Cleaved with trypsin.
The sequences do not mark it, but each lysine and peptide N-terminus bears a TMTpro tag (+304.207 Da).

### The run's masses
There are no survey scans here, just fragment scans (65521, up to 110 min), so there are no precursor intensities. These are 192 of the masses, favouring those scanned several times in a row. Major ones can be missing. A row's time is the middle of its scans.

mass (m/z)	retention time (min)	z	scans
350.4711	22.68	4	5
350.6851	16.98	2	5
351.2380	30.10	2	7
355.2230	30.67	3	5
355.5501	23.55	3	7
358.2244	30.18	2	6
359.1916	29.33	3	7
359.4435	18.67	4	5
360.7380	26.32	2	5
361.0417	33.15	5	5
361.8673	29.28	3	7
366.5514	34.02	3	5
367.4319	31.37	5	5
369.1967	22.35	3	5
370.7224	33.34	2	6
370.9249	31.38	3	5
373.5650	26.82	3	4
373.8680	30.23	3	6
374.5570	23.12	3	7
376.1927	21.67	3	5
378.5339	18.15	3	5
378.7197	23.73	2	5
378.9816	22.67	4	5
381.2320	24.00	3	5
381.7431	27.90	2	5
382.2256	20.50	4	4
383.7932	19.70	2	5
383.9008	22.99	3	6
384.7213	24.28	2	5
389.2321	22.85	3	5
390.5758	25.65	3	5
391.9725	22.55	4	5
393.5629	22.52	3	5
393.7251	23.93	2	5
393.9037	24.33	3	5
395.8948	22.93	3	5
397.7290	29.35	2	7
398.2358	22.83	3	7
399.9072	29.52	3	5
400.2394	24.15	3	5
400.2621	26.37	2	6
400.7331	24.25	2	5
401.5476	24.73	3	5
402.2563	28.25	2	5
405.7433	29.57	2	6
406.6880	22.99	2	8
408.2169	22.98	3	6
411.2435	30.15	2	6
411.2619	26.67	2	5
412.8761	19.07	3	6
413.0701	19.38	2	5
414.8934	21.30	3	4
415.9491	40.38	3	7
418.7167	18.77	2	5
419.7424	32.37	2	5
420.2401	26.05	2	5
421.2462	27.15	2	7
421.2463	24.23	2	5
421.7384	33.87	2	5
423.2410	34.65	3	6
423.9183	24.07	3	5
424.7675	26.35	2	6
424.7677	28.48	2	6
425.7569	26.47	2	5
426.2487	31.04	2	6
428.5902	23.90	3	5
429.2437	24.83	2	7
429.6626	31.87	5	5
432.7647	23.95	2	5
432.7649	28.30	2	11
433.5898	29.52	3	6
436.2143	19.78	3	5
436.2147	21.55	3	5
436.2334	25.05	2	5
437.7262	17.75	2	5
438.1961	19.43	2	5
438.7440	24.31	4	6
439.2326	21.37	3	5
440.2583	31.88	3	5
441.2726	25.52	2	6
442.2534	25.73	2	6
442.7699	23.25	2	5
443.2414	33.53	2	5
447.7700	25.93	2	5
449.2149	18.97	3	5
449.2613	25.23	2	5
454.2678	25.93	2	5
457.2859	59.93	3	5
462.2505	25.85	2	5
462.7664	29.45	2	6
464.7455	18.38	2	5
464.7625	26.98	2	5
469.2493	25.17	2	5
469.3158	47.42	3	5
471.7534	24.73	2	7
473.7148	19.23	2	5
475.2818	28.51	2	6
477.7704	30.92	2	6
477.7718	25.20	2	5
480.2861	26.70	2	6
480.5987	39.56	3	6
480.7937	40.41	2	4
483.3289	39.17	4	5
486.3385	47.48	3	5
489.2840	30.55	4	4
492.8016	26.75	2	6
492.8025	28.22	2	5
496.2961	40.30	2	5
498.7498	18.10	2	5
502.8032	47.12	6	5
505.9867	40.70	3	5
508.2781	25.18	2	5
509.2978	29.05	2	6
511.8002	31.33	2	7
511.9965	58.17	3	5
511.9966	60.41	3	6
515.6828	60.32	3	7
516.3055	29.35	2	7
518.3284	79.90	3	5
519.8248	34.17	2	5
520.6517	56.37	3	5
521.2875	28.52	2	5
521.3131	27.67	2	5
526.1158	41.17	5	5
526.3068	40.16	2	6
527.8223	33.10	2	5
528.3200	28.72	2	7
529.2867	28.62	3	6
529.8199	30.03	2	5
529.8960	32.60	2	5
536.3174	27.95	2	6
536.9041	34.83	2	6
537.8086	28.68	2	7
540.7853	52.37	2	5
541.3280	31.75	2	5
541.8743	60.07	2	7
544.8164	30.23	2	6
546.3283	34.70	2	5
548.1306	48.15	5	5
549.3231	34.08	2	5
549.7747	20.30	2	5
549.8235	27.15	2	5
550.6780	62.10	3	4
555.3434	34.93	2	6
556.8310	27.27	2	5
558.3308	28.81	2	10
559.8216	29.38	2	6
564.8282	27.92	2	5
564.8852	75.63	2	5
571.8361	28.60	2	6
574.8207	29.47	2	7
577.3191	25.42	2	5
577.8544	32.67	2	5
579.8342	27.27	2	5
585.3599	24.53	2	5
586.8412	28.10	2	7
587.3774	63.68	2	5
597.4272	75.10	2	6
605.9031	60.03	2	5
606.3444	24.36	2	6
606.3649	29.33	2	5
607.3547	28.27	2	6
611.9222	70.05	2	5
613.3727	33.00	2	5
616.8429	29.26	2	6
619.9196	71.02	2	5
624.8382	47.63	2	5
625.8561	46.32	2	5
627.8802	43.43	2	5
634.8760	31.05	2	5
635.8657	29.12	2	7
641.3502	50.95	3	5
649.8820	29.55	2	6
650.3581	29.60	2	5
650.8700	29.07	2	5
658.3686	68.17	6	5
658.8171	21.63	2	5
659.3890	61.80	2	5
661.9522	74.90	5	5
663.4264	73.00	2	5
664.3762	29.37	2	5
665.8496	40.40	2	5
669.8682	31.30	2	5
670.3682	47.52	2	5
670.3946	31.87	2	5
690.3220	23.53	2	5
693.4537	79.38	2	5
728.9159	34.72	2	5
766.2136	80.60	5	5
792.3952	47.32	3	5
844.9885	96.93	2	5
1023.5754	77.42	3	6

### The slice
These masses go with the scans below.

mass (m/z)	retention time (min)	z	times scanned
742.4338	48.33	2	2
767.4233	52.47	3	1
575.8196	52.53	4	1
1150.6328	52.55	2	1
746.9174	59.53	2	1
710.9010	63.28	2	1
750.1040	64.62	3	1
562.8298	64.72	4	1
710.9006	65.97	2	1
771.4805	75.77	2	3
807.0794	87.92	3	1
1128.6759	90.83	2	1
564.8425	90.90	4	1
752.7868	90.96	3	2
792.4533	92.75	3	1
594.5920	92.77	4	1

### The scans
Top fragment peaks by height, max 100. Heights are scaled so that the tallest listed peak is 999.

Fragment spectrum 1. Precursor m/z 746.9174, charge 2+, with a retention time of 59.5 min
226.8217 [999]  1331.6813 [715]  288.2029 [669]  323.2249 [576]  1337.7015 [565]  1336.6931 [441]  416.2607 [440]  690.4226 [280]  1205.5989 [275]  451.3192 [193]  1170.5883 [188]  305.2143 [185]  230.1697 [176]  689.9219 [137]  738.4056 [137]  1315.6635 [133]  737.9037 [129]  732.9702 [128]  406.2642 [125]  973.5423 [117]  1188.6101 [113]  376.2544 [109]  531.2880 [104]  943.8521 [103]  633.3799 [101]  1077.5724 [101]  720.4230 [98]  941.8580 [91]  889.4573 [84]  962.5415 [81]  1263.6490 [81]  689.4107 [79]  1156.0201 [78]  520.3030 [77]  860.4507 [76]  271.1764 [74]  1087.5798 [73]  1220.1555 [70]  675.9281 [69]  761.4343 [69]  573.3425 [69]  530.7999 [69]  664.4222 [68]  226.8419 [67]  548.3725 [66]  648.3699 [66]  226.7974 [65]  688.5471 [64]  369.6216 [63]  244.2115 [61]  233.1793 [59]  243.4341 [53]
Peptide matches:
1) TNLSIEDQLR (prob. 99%)
Marked peaks: 271.1764 is y2-NH3, 288.2029 is y2, 305.2143 is intact tag, 406.2642 is b1, 416.2607 is y3, 520.3030 is b2, 531.2880 is y4, 633.3799 is b3, 720.4230 is b4, 737.9037 is parent-H2O^2+, 738.4056 is parent-NH3^2+, 860.4507 is y7, 962.5415 is b6, 973.5423 is y8, 1077.5724 is b7, 1087.5798 is y9, 1188.6101 is b8-NH3

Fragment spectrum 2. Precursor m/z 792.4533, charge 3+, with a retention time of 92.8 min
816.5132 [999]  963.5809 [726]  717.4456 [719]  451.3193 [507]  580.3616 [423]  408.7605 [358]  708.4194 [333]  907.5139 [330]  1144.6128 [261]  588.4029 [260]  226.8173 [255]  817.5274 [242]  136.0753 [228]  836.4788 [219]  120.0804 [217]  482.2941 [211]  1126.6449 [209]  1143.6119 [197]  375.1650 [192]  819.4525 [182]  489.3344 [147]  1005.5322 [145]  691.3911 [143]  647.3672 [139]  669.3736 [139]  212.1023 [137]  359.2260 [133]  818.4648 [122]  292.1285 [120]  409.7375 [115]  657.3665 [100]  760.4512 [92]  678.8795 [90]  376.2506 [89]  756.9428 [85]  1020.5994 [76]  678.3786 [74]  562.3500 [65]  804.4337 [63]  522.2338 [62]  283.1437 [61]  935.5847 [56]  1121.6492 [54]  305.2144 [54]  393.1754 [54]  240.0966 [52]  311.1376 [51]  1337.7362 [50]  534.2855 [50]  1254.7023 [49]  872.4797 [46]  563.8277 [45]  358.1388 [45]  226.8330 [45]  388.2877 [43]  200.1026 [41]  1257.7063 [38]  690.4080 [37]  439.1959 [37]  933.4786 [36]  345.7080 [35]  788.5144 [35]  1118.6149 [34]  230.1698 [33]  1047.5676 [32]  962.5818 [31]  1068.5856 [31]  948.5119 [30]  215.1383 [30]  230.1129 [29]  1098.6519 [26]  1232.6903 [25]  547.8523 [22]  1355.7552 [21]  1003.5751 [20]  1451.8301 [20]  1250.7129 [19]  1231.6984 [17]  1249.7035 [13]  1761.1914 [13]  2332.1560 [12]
Peptide matches:
1) ALVEVFYQTLAQQEK (prob. 99%)
Marked peaks: 120.0804 is immonium F, 136.0753 is immonium Y, 200.1026 is AQ internal, 212.1023 is QT-H2O internal, 215.1383 is TL internal, 230.1129 is QT internal, 283.1437 is FY-CO internal, 292.1285 is YQ internal, 305.2144 is intact tag, 311.1376 is FY internal, 345.7080 is y3-H2O^2+, 375.1650 is YQT-H2O internal, 376.2506 is b1, 393.1754 is YQT internal, 409.7375 is y4-H2O^2+, 439.1959 is FYQ internal, 451.3193 is y1, 489.3344 is b2, 562.3500 is y2-H2O, 580.3616 is y2, 588.4029 is b3, 690.4080 is y3-H2O, 691.3911 is y3-NH3, 708.4194 is y3, 717.4456 is b4, 788.5144 is a5, 816.5132 is b5, 818.4648 is y4-H2O, 819.4525 is y4-NH3, 836.4788 is y4, 907.5139 is y5, 935.5847 is a6, 963.5809 is b6, 1003.5751 is y6-NH3, 1020.5994 is y6, 1098.6519 is a7, 1121.6492 is y7, 1126.6449 is b7, 1231.6984 is y8-H2O, 1249.7035 is y8, 1250.7129 is y8 iso1, 1254.7023 is b8, 1337.7362 is b9-H2O, 1355.7552 is b9

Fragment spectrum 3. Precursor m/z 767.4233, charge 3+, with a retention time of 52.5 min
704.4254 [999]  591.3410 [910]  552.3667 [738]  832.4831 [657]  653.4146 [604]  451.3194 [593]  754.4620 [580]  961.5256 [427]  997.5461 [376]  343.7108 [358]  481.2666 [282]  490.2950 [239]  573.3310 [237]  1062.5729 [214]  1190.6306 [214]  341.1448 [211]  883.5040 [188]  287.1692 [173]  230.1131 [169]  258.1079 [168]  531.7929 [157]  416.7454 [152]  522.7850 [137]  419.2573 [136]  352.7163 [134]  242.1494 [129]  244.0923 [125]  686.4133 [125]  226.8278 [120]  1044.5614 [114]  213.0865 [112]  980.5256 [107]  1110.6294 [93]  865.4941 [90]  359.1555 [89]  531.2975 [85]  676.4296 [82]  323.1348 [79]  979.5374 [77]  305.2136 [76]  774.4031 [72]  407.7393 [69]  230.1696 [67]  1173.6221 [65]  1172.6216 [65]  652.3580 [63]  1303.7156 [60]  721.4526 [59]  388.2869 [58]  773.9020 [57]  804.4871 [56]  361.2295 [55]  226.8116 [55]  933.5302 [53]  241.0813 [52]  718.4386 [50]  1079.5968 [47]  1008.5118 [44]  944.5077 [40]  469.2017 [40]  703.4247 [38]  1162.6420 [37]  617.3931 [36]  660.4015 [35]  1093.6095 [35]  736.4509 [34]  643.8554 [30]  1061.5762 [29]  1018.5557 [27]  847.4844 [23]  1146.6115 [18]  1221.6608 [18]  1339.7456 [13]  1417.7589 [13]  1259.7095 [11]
Peptide matches:
1) NATLQETQINETTTK (prob. 99%)
Marked peaks: 230.1131 is TQ internal, 242.1494 is LQ internal, 244.0923 is NE internal, 258.1079 is QE internal, 305.2136 is intact tag, 341.1448 is QET-H2O internal, 359.1555 is QET internal, 419.2573 is b1, 451.3194 is y1, 490.2950 is b2, 552.3667 is y2, 573.3310 is b3-H2O, 591.3410 is b3, 653.4146 is y3, 676.4296 is a4, 686.4133 is b4-H2O, 704.4254 is b4, 736.4509 is y4-H2O, 754.4620 is y4, 804.4871 is a5, 832.4831 is b5, 865.4941 is y5-H2O, 883.5040 is y5, 933.5302 is a6, 944.5077 is b6-NH3, 961.5256 is b6, 979.5374 is y6-H2O, 980.5256 is y6-NH3, 997.5461 is y6, 1044.5614 is b7-H2O, 1062.5729 is b7, 1093.6095 is y7-NH3, 1110.6294 is y7, 1162.6420 is a8, 1172.6216 is b8-H2O, 1173.6221 is b8-H2O iso1, 1190.6306 is b8, 1221.6608 is y8-NH3, 1303.7156 is b9, 1339.7456 is y9, 1417.7589 is b10

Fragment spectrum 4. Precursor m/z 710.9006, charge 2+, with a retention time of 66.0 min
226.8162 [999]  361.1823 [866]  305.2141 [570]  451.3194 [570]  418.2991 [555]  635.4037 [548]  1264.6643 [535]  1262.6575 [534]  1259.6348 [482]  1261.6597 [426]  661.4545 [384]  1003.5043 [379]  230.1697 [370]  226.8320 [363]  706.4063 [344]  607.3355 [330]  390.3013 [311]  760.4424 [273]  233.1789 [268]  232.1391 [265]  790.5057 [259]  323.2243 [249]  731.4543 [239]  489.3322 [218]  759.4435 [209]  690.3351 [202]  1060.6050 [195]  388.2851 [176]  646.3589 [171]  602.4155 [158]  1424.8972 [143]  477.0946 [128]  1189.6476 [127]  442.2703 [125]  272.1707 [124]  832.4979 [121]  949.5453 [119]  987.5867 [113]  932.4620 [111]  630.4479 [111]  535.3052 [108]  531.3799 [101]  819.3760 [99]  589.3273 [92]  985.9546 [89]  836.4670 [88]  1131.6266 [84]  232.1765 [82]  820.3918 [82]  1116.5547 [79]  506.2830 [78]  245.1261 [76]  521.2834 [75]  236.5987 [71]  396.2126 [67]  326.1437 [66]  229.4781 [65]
Peptide matches:
1) IAIETLN[+0.9840]EGR (prob. 99%)
Marked peaks: 232.1391 is y2, 305.2141 is intact tag, 361.1823 is y3, 390.3013 is a1, 418.2991 is b1, 489.3322 is b2, 602.4155 is b3, 690.3351 is y6, 731.4543 is b4, 819.3760 is y7, 832.4979 is b5, 932.4620 is y8, 1003.5043 is y9, 1060.6050 is b7, 1189.6476 is b8

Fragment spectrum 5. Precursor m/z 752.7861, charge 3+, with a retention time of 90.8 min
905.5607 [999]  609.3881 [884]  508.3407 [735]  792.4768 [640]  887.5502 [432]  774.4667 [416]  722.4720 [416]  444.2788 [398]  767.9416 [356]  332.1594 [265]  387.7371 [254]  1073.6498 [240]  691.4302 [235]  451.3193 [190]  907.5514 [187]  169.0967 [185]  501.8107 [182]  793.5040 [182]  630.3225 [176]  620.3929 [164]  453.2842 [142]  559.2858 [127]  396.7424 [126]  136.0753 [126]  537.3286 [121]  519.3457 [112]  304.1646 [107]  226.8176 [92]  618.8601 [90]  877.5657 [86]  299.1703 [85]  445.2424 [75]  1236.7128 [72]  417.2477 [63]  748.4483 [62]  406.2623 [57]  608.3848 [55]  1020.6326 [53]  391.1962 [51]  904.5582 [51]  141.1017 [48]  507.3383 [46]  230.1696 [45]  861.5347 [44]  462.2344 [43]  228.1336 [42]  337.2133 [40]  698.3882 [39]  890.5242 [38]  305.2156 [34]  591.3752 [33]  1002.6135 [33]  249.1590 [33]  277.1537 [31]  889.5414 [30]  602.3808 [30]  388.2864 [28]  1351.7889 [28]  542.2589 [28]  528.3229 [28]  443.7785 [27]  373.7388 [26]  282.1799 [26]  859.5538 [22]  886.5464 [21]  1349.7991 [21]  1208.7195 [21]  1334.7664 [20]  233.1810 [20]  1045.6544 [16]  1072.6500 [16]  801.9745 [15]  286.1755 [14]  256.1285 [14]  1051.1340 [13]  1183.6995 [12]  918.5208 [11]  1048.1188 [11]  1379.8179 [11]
Peptide matches:
1) TLTATLPAYLNALTGK (prob. 99%)
Marked peaks: 136.0753 is immonium Y, 141.1017 is PA-CO internal, 169.0967 is PA internal, 228.1336 is LN internal, 249.1590 is YL-CO internal, 277.1537 is YL internal, 282.1799 is LPA internal, 286.1755 is LTA internal, 299.1703 is LNA internal, 305.2156 is intact tag, 332.1594 is PAY internal, 391.1962 is YLN internal, 406.2623 is b1, 445.2424 is LPAY internal, 451.3193 is y1, 462.2344 is AYLN internal, 508.3407 is y2, 519.3457 is b2, 559.2858 is PAYLN internal, 591.3752 is y3-H2O, 602.3808 is b3-H2O, 609.3881 is y3, 618.8601 is y9-H2O^2+, 620.3929 is b3, 630.3225 is PAYLNA internal, 691.4302 is b4, 722.4720 is y4, 774.4667 is b5-H2O, 792.4768 is b5, 793.5040 is y5, 877.5657 is a6, 887.5502 is b6-H2O, 889.5414 is y6-H2O, 890.5242 is y6-NH3, 905.5607 is b6, 907.5514 is y6, 1002.6135 is b7, 1020.6326 is y7, 1045.6544 is a8, 1073.6498 is b8, 1183.6995 is y8, 1208.7195 is a9, 1236.7128 is b9, 1334.7664 is y10-NH3, 1349.7991 is b10, 1351.7889 is y10

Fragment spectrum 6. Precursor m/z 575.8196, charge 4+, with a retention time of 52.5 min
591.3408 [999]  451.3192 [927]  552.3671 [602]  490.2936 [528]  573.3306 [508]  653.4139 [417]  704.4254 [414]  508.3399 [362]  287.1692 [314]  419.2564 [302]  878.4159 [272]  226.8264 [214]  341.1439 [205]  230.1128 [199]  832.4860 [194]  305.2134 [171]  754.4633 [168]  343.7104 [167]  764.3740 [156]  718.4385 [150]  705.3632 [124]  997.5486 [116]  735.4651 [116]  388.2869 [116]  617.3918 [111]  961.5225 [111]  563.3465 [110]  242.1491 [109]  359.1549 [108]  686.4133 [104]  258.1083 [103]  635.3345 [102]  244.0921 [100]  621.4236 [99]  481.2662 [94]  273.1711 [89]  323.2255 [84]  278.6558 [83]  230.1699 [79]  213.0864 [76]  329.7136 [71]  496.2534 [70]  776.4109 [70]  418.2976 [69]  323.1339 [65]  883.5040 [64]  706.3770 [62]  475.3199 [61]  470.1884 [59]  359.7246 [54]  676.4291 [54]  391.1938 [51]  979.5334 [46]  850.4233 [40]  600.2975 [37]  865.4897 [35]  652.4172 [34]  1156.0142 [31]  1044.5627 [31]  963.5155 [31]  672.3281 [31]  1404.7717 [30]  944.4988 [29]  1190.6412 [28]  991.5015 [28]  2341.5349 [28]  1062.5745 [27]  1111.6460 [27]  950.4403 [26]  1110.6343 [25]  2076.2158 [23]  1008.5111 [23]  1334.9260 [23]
Same neutral mass as scan 3, at another charge and at about the same time. Recurring here: that scan's b8, y1, y2, y3, y4, y5, y6 and y7.
Peptide matches:
1) NATLQETQINETTTK (prob. 99%)
Marked peaks: 230.1128 is TQ internal, 242.1491 is LQ internal, 244.0921 is NE internal, 258.1083 is QE internal, 305.2134 is intact tag, 341.1439 is QET-H2O internal, 359.1549 is QET internal, 419.2564 is b1, 451.3192 is y1, 490.2936 is b2, 552.3671 is y2, 563.3465 is a3, 573.3306 is b3-H2O, 591.3408 is b3, 653.4139 is y3, 676.4291 is a4, 686.4133 is b4-H2O, 704.4254 is b4, 754.4633 is y4, 832.4860 is b5, 865.4897 is y5-H2O, 883.5040 is y5, 944.4988 is b6-NH3, 961.5225 is b6, 979.5334 is y6-H2O, 997.5486 is y6, 1044.5627 is b7-H2O, 1062.5745 is b7, 1110.6343 is y7, 1111.6460 is y7 iso1, 1190.6412 is b8

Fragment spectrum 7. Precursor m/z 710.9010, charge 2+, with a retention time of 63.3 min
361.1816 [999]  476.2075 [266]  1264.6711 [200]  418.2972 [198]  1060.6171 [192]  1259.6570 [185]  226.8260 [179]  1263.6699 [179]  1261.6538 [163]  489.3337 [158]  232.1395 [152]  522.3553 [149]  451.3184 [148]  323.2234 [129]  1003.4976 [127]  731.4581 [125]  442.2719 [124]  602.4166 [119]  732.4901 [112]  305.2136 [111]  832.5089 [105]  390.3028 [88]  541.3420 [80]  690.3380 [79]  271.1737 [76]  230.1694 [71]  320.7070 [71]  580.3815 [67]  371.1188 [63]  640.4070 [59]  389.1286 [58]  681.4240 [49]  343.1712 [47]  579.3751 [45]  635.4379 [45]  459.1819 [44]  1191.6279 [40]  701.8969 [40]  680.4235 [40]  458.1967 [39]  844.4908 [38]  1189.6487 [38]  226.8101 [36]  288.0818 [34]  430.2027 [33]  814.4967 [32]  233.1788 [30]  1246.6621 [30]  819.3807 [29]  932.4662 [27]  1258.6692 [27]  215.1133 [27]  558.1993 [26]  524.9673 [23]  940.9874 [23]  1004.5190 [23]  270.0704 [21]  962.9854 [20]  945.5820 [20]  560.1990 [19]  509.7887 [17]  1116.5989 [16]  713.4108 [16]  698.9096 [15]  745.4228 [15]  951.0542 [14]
Same precursor as scan 4, but 3 min earlier. The peaks in common include scan 4's b7, b8, y2, y3, y6, y7, y8 and y9.
Peptide matches:
1) IAIETLN[+0.9840]EGR (prob. 99%)
Marked peaks: 215.1133 is y2-NH3, 232.1395 is y2, 305.2136 is intact tag, 343.1712 is y3-H2O, 361.1816 is y3, 390.3028 is a1, 418.2972 is b1, 458.1967 is y4-H2O, 459.1819 is y4-NH3, 476.2075 is y4, 489.3337 is b2, 602.4166 is b3, 690.3380 is y6, 701.8969 is parent-H2O^2+, 731.4581 is b4, 814.4967 is b5-H2O, 819.3807 is y7, 832.5089 is b5, 932.4662 is y8, 945.5820 is b6, 1003.4976 is y9, 1060.6171 is b7, 1189.6487 is b8

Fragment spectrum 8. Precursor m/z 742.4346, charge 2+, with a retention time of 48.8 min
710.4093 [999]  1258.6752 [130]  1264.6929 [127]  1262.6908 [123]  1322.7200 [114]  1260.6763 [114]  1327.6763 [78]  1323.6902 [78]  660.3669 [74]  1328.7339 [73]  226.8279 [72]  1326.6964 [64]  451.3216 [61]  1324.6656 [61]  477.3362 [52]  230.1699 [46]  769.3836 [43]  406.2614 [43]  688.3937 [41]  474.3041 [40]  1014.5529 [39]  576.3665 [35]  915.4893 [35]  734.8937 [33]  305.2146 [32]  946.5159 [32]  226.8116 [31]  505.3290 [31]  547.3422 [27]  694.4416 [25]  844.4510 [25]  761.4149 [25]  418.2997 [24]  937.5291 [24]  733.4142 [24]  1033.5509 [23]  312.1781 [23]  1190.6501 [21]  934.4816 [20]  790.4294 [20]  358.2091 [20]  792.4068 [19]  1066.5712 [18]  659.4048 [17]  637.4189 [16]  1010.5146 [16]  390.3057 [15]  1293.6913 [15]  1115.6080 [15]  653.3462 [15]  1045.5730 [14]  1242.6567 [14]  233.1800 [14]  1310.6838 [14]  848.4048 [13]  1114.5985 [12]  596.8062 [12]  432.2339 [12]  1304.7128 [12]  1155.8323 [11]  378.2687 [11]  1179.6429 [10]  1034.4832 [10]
Peptide matches:
1) LEGGEGSVK (prob. 90%)
Marked peaks: 305.2146 is intact tag, 390.3057 is a1, 418.2997 is b1, 451.3216 is y1, 547.3422 is b2, 576.3665 is a3, 637.4189 is y3, 694.4416 is y4, 790.4294 is b5, 934.4816 is b7, 937.5291 is y7, 1033.5509 is b8, 1066.5712 is y8

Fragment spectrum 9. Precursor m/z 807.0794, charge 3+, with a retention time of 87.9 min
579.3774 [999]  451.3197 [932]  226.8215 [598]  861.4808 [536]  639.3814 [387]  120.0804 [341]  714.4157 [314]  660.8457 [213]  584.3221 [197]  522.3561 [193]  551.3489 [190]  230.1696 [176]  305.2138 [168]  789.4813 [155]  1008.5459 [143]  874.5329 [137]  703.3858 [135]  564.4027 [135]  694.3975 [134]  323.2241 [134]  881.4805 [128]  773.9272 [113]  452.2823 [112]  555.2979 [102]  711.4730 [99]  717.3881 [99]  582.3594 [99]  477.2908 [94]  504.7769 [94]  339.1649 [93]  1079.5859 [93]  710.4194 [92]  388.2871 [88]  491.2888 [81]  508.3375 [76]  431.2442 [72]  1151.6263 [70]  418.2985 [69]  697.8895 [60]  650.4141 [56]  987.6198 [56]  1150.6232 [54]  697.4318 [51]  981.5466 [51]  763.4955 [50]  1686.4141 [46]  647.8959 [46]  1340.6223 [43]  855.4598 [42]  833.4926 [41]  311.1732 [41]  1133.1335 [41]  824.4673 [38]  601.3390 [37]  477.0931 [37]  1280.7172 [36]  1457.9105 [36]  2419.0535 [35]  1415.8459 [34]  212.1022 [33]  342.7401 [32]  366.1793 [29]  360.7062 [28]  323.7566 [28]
Peptide matches:
1) FVYFFAAGDSEGNAGMK (prob. 99%)
Marked peaks: 120.0804 is immonium F, 305.2138 is intact tag, 366.1793 is FFA internal, 451.3197 is y1, 452.2823 is b1, 551.3489 is b2, 582.3594 is y2, 639.3814 is y3, 710.4194 is y4, 714.4157 is b3, 824.4673 is y5, 861.4808 is b4, 881.4805 is y6, 1008.5459 is b5, 1079.5859 is b6, 1150.6232 is b7, 1151.6263 is b7 iso1

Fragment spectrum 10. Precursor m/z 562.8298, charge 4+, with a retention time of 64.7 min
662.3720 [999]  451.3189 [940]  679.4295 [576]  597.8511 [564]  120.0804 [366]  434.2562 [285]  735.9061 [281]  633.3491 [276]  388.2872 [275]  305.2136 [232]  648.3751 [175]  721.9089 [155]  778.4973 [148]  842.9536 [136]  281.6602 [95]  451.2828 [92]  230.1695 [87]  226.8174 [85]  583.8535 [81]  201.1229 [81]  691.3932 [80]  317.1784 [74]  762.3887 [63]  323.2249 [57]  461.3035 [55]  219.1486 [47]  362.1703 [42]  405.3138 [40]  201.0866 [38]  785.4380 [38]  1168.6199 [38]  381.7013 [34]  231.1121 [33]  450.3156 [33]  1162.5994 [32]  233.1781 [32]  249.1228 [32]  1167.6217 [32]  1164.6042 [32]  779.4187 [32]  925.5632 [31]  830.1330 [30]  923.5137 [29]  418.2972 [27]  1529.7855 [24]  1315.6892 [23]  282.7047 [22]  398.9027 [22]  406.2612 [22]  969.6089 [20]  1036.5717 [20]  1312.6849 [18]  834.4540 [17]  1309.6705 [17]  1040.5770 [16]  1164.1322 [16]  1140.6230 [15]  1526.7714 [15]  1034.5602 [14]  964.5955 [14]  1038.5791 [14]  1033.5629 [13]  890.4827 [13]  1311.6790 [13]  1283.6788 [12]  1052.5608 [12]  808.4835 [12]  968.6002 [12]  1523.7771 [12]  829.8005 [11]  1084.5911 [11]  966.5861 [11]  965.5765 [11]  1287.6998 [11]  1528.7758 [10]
Peptide matches:
1) EQAEKEFVDIK (prob. 99%)
Marked peaks: 120.0804 is immonium F, 201.0866 is AE internal, 282.7047 is y2^2+, 305.2136 is intact tag, 362.1703 is FVD internal, 406.2612 is a1, 434.2562 is b1, 451.3189 is y1, 597.8511 is b5^2+, 633.3491 is b3, 662.3720 is b6^2+, 679.4295 is y3, 691.3932 is EKE internal, 735.9061 is b7^2+, 762.3887 is b4, 778.4973 is y4, 785.4380 is b8^2+, 808.4835 is y8^2+, 842.9536 is b9^2+, 890.4827 is b10-H2O^2+, 925.5632 is y5

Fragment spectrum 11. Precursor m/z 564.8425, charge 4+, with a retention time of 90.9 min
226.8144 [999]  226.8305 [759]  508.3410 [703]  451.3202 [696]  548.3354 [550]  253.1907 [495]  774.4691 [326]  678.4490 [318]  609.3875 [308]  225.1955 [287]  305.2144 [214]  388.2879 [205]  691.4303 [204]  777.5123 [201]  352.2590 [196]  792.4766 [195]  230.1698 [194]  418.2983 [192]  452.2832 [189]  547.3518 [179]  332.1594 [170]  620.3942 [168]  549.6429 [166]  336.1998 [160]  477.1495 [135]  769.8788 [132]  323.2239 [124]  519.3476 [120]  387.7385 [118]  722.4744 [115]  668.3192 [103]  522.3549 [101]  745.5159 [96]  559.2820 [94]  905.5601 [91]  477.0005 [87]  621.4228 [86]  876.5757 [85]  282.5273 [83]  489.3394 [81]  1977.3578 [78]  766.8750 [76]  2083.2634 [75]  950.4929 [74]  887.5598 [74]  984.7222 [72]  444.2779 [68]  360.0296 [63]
Same neutral mass as scan 5, at another charge and at about the same time. The peaks in common include that scan's b3, b4, b5, b6, y1, y2, y3 and y4.
Peptide matches:
1) TLTATLPAYLNALTGK (prob. 99%)
Marked peaks: 305.2144 is intact tag, 332.1594 is PAY internal, 451.3202 is y1, 508.3410 is y2, 519.3476 is b2, 609.3875 is y3, 620.3942 is b3, 691.4303 is b4, 722.4744 is y4, 774.4691 is b5-H2O, 792.4766 is b5, 887.5598 is b6-H2O, 905.5601 is b6

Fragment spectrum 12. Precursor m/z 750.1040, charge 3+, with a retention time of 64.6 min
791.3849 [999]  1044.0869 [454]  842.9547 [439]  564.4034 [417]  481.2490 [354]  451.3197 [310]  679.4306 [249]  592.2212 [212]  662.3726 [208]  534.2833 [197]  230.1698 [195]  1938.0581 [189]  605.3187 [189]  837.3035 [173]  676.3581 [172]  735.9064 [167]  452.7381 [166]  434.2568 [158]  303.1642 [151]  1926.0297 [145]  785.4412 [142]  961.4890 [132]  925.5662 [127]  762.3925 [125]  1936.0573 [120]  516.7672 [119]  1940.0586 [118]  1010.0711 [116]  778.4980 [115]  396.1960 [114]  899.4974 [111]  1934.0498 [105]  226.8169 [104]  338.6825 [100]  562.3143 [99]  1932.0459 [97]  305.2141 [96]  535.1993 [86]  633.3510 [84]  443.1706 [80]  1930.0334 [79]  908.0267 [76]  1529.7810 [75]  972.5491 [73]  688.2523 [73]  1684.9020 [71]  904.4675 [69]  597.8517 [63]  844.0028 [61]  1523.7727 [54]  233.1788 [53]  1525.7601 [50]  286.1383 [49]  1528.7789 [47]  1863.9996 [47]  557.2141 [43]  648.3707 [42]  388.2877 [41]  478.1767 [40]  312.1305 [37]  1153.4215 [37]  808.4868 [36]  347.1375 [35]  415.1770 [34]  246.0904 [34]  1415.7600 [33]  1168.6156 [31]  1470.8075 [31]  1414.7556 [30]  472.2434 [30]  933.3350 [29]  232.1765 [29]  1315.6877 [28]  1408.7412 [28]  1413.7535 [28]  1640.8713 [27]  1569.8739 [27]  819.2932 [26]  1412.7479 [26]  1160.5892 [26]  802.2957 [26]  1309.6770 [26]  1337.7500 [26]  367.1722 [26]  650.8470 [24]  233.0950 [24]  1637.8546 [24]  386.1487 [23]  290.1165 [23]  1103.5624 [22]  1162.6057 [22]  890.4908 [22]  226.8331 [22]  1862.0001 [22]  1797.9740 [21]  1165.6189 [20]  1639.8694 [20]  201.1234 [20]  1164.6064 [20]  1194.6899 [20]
Same neutral mass as scan 10, at another charge and at about the same time. Recurring here: scan 10's b7^2+, b8^2+, b9^2+, y1, y3, y4, y5 and y8^2+.
Peptide matches:
1) EQAEKEFVDIK (prob. 99%)
Marked peaks: 305.2141 is intact tag, 434.2568 is b1, 451.3197 is y1, 562.3143 is b2, 564.4034 is y2, 597.8517 is b5^2+, 633.3510 is b3, 662.3726 is b6^2+, 679.4306 is y3, 735.9064 is b7^2+, 762.3925 is b4, 778.4980 is y4, 785.4412 is b8^2+, 808.4868 is y8^2+, 842.9547 is b9^2+, 844.0028 is y9^2+, 890.4908 is b10-H2O^2+, 899.4974 is b10^2+, 908.0267 is y10^2+, 925.5662 is y5, 1194.6899 is b5, 1470.8075 is b7, 1569.8739 is b8, 1684.9020 is b9, 1797.9740 is b10

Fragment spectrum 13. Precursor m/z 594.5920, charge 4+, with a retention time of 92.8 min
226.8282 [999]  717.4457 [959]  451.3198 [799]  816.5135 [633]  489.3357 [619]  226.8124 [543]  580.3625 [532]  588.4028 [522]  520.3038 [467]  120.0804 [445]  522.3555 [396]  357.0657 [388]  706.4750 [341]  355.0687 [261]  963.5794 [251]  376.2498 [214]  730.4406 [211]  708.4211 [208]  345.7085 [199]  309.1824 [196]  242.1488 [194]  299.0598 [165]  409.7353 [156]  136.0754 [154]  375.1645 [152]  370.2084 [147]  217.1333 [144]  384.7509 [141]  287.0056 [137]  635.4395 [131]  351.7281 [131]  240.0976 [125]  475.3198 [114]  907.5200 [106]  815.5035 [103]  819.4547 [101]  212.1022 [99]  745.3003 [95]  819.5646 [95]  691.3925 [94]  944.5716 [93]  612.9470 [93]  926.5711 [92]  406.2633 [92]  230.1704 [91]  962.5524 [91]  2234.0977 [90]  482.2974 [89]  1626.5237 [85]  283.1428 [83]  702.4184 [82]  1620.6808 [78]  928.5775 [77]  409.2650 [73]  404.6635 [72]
Same neutral mass as scan 2, in a different charge state and at about the same time. Shared peaks include scan 2's b3, b4, b5, b6, y1, y2, y3 and y5.
Peptide matches:
1) ALVEVFYQTLAQQEK (prob. 99%)
Marked peaks: 120.0804 is immonium F, 136.0754 is immonium Y, 345.7085 is y3-H2O^2+, 376.2498 is b1, 409.7353 is y4-H2O^2+, 451.3198 is y1, 489.3357 is b2, 580.3625 is y2, 588.4028 is b3, 691.3925 is y3-NH3, 708.4211 is y3, 717.4457 is b4, 816.5135 is b5, 819.4547 is y4-NH3, 907.5200 is y5, 963.5794 is b6

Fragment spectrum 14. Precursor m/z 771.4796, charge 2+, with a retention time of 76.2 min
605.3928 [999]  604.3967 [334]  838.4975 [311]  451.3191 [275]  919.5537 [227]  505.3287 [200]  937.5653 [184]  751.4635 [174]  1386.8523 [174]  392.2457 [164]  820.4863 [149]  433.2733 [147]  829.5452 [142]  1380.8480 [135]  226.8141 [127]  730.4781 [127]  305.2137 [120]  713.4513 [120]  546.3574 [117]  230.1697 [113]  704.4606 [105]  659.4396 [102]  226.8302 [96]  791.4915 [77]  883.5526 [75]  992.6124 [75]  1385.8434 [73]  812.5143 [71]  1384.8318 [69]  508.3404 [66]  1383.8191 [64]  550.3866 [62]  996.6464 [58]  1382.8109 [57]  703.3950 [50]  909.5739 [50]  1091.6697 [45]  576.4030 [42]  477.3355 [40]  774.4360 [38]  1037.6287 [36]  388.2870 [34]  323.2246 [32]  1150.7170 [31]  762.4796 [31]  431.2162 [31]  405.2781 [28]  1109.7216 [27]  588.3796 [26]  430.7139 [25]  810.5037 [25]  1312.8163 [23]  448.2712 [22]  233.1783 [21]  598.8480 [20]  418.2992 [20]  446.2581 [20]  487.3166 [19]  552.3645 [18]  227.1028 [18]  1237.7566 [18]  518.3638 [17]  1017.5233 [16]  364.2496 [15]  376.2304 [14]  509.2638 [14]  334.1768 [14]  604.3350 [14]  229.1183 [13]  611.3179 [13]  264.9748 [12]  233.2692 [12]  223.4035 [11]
Peptide matches:
1) SLVFSVPGK (prob. 99%)
Marked peaks: 305.2137 is intact tag, 334.1768 is VFS internal, 364.2496 is a1, 392.2457 is b1, 451.3191 is y1, 477.3355 is a2, 487.3166 is b2-H2O, 505.3287 is b2, 508.3404 is y2, 576.4030 is a3, 604.3967 is b3, 605.3928 is y3, 704.4606 is y4, 751.4635 is b4, 762.4796 is parent-H2O^2+, 791.4915 is y5, 810.5037 is a5, 820.4863 is b5-H2O, 838.4975 is b5, 909.5739 is a6, 919.5537 is b6-H2O, 937.5653 is b6, 1037.6287 is y7, 1150.7170 is y8
Probable co-eluting peptide: QILAVYVK (2+, m/z 771.50): 546.3574 is b2, 550.3866 is y2, 659.4396 is b3, 713.4513 is y3, 730.4781 is b4, 812.5143 is y4, 829.5452 is b5, 883.5526 is y5, 992.6124 is b6, 1091.6697 is b7, 1109.7216 is y7

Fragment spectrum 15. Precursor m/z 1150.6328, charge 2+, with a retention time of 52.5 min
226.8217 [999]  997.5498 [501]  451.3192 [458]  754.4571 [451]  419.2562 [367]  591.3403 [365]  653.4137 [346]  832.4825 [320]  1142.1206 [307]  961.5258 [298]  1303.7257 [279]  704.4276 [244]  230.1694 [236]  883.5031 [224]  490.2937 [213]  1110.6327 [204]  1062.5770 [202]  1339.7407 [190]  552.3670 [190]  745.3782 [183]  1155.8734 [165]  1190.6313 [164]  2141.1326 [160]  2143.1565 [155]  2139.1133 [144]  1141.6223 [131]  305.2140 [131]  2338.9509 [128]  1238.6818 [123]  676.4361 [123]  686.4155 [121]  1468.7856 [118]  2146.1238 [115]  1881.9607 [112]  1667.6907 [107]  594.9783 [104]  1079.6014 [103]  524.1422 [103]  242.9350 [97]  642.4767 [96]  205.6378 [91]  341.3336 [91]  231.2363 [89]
The same neutral mass as scan 6, in a different charge state and at about the same time. Shared peaks include that scan's b8, y1, y2, y3, y4, y5, y6 and y7.
Peptide matches:
1) NATLQETQINETTTK (prob. 99%)
Marked peaks: 305.2140 is intact tag, 419.2562 is b1, 451.3192 is y1, 490.2937 is b2, 552.3670 is y2, 591.3403 is b3, 653.4137 is y3, 686.4155 is b4-H2O, 704.4276 is b4, 754.4571 is y4, 832.4825 is b5, 883.5031 is y5, 961.5258 is b6, 997.5498 is y6, 1062.5770 is b7, 1110.6327 is y7, 1141.6223 is parent-H2O^2+, 1142.1206 is parent-NH3^2+, 1190.6313 is b8, 1238.6818 is y8, 1303.7257 is b9, 1339.7407 is y9, 1468.7856 is y10

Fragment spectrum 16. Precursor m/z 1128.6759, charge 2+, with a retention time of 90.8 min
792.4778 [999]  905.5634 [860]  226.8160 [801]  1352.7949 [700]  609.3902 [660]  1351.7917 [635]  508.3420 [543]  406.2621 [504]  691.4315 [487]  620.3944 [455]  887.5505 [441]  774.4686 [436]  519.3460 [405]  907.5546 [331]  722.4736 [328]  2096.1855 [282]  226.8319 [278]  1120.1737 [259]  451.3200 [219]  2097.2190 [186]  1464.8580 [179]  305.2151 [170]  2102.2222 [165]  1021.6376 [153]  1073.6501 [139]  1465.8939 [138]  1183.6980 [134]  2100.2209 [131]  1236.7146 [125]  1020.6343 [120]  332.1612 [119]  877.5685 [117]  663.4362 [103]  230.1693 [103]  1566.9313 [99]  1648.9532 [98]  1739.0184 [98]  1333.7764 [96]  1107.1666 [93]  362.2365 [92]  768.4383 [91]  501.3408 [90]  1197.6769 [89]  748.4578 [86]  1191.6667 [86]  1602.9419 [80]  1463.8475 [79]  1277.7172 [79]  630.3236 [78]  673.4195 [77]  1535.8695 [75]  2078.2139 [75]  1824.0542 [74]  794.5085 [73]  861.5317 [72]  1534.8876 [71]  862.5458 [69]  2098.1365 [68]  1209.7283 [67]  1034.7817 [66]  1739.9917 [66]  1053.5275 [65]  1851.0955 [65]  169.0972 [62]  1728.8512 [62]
Same neutral mass as scan 5, at another charge and at about the same time. The peaks in common include that scan's y1, y2, y3, y4, y6, y7, y8 and y10.
Peptide matches:
1) TLTATLPAYLNALTGK (prob. 99%)
Marked peaks: 169.0972 is PA internal, 305.2151 is intact tag, 332.1612 is PAY internal, 406.2621 is b1, 451.3200 is y1, 501.3408 is b2-H2O, 508.3420 is y2, 519.3460 is b2, 609.3902 is y3, 620.3944 is b3, 630.3236 is PAYLNA internal, 663.4362 is a4, 673.4195 is b4-H2O, 691.4315 is b4, 722.4736 is y4, 774.4686 is b5-H2O, 792.4778 is b5, 877.5685 is a6, 887.5505 is b6-H2O, 905.5634 is b6, 907.5546 is y6, 1020.6343 is y7, 1021.6376 is y7 iso1, 1073.6501 is b8, 1120.1737 is parent-NH3^2+, 1183.6980 is y8, 1236.7146 is b9, 1333.7764 is y10-H2O, 1351.7917 is y10, 1352.7949 is y10 iso1, 1463.8475 is b11, 1534.8876 is b12, 1851.0955 is y15

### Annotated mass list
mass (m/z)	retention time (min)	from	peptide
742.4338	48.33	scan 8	LEGGEGSVK
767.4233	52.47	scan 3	NATLQETQINETTTK
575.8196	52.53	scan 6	NATLQETQINETTTK
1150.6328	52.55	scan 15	NATLQETQINETTTK
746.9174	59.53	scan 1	TNLSIEDQLR
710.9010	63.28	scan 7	IAIETLN[+0.9840]EGR
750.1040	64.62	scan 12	EQAEKEFVDIK
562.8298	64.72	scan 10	EQAEKEFVDIK
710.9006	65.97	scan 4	IAIETLN[+0.9840]EGR
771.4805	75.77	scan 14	SLVFSVPGK
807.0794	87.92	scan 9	FVYFFAAGDSEGNAGMK
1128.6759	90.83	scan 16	TLTATLPAYLNALTGK
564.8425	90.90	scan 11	TLTATLPAYLNALTGK
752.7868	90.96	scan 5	TLTATLPAYLNALTGK
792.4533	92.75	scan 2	ALVEVFYQTLAQQEK
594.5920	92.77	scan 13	ALVEVFYQTLAQQEK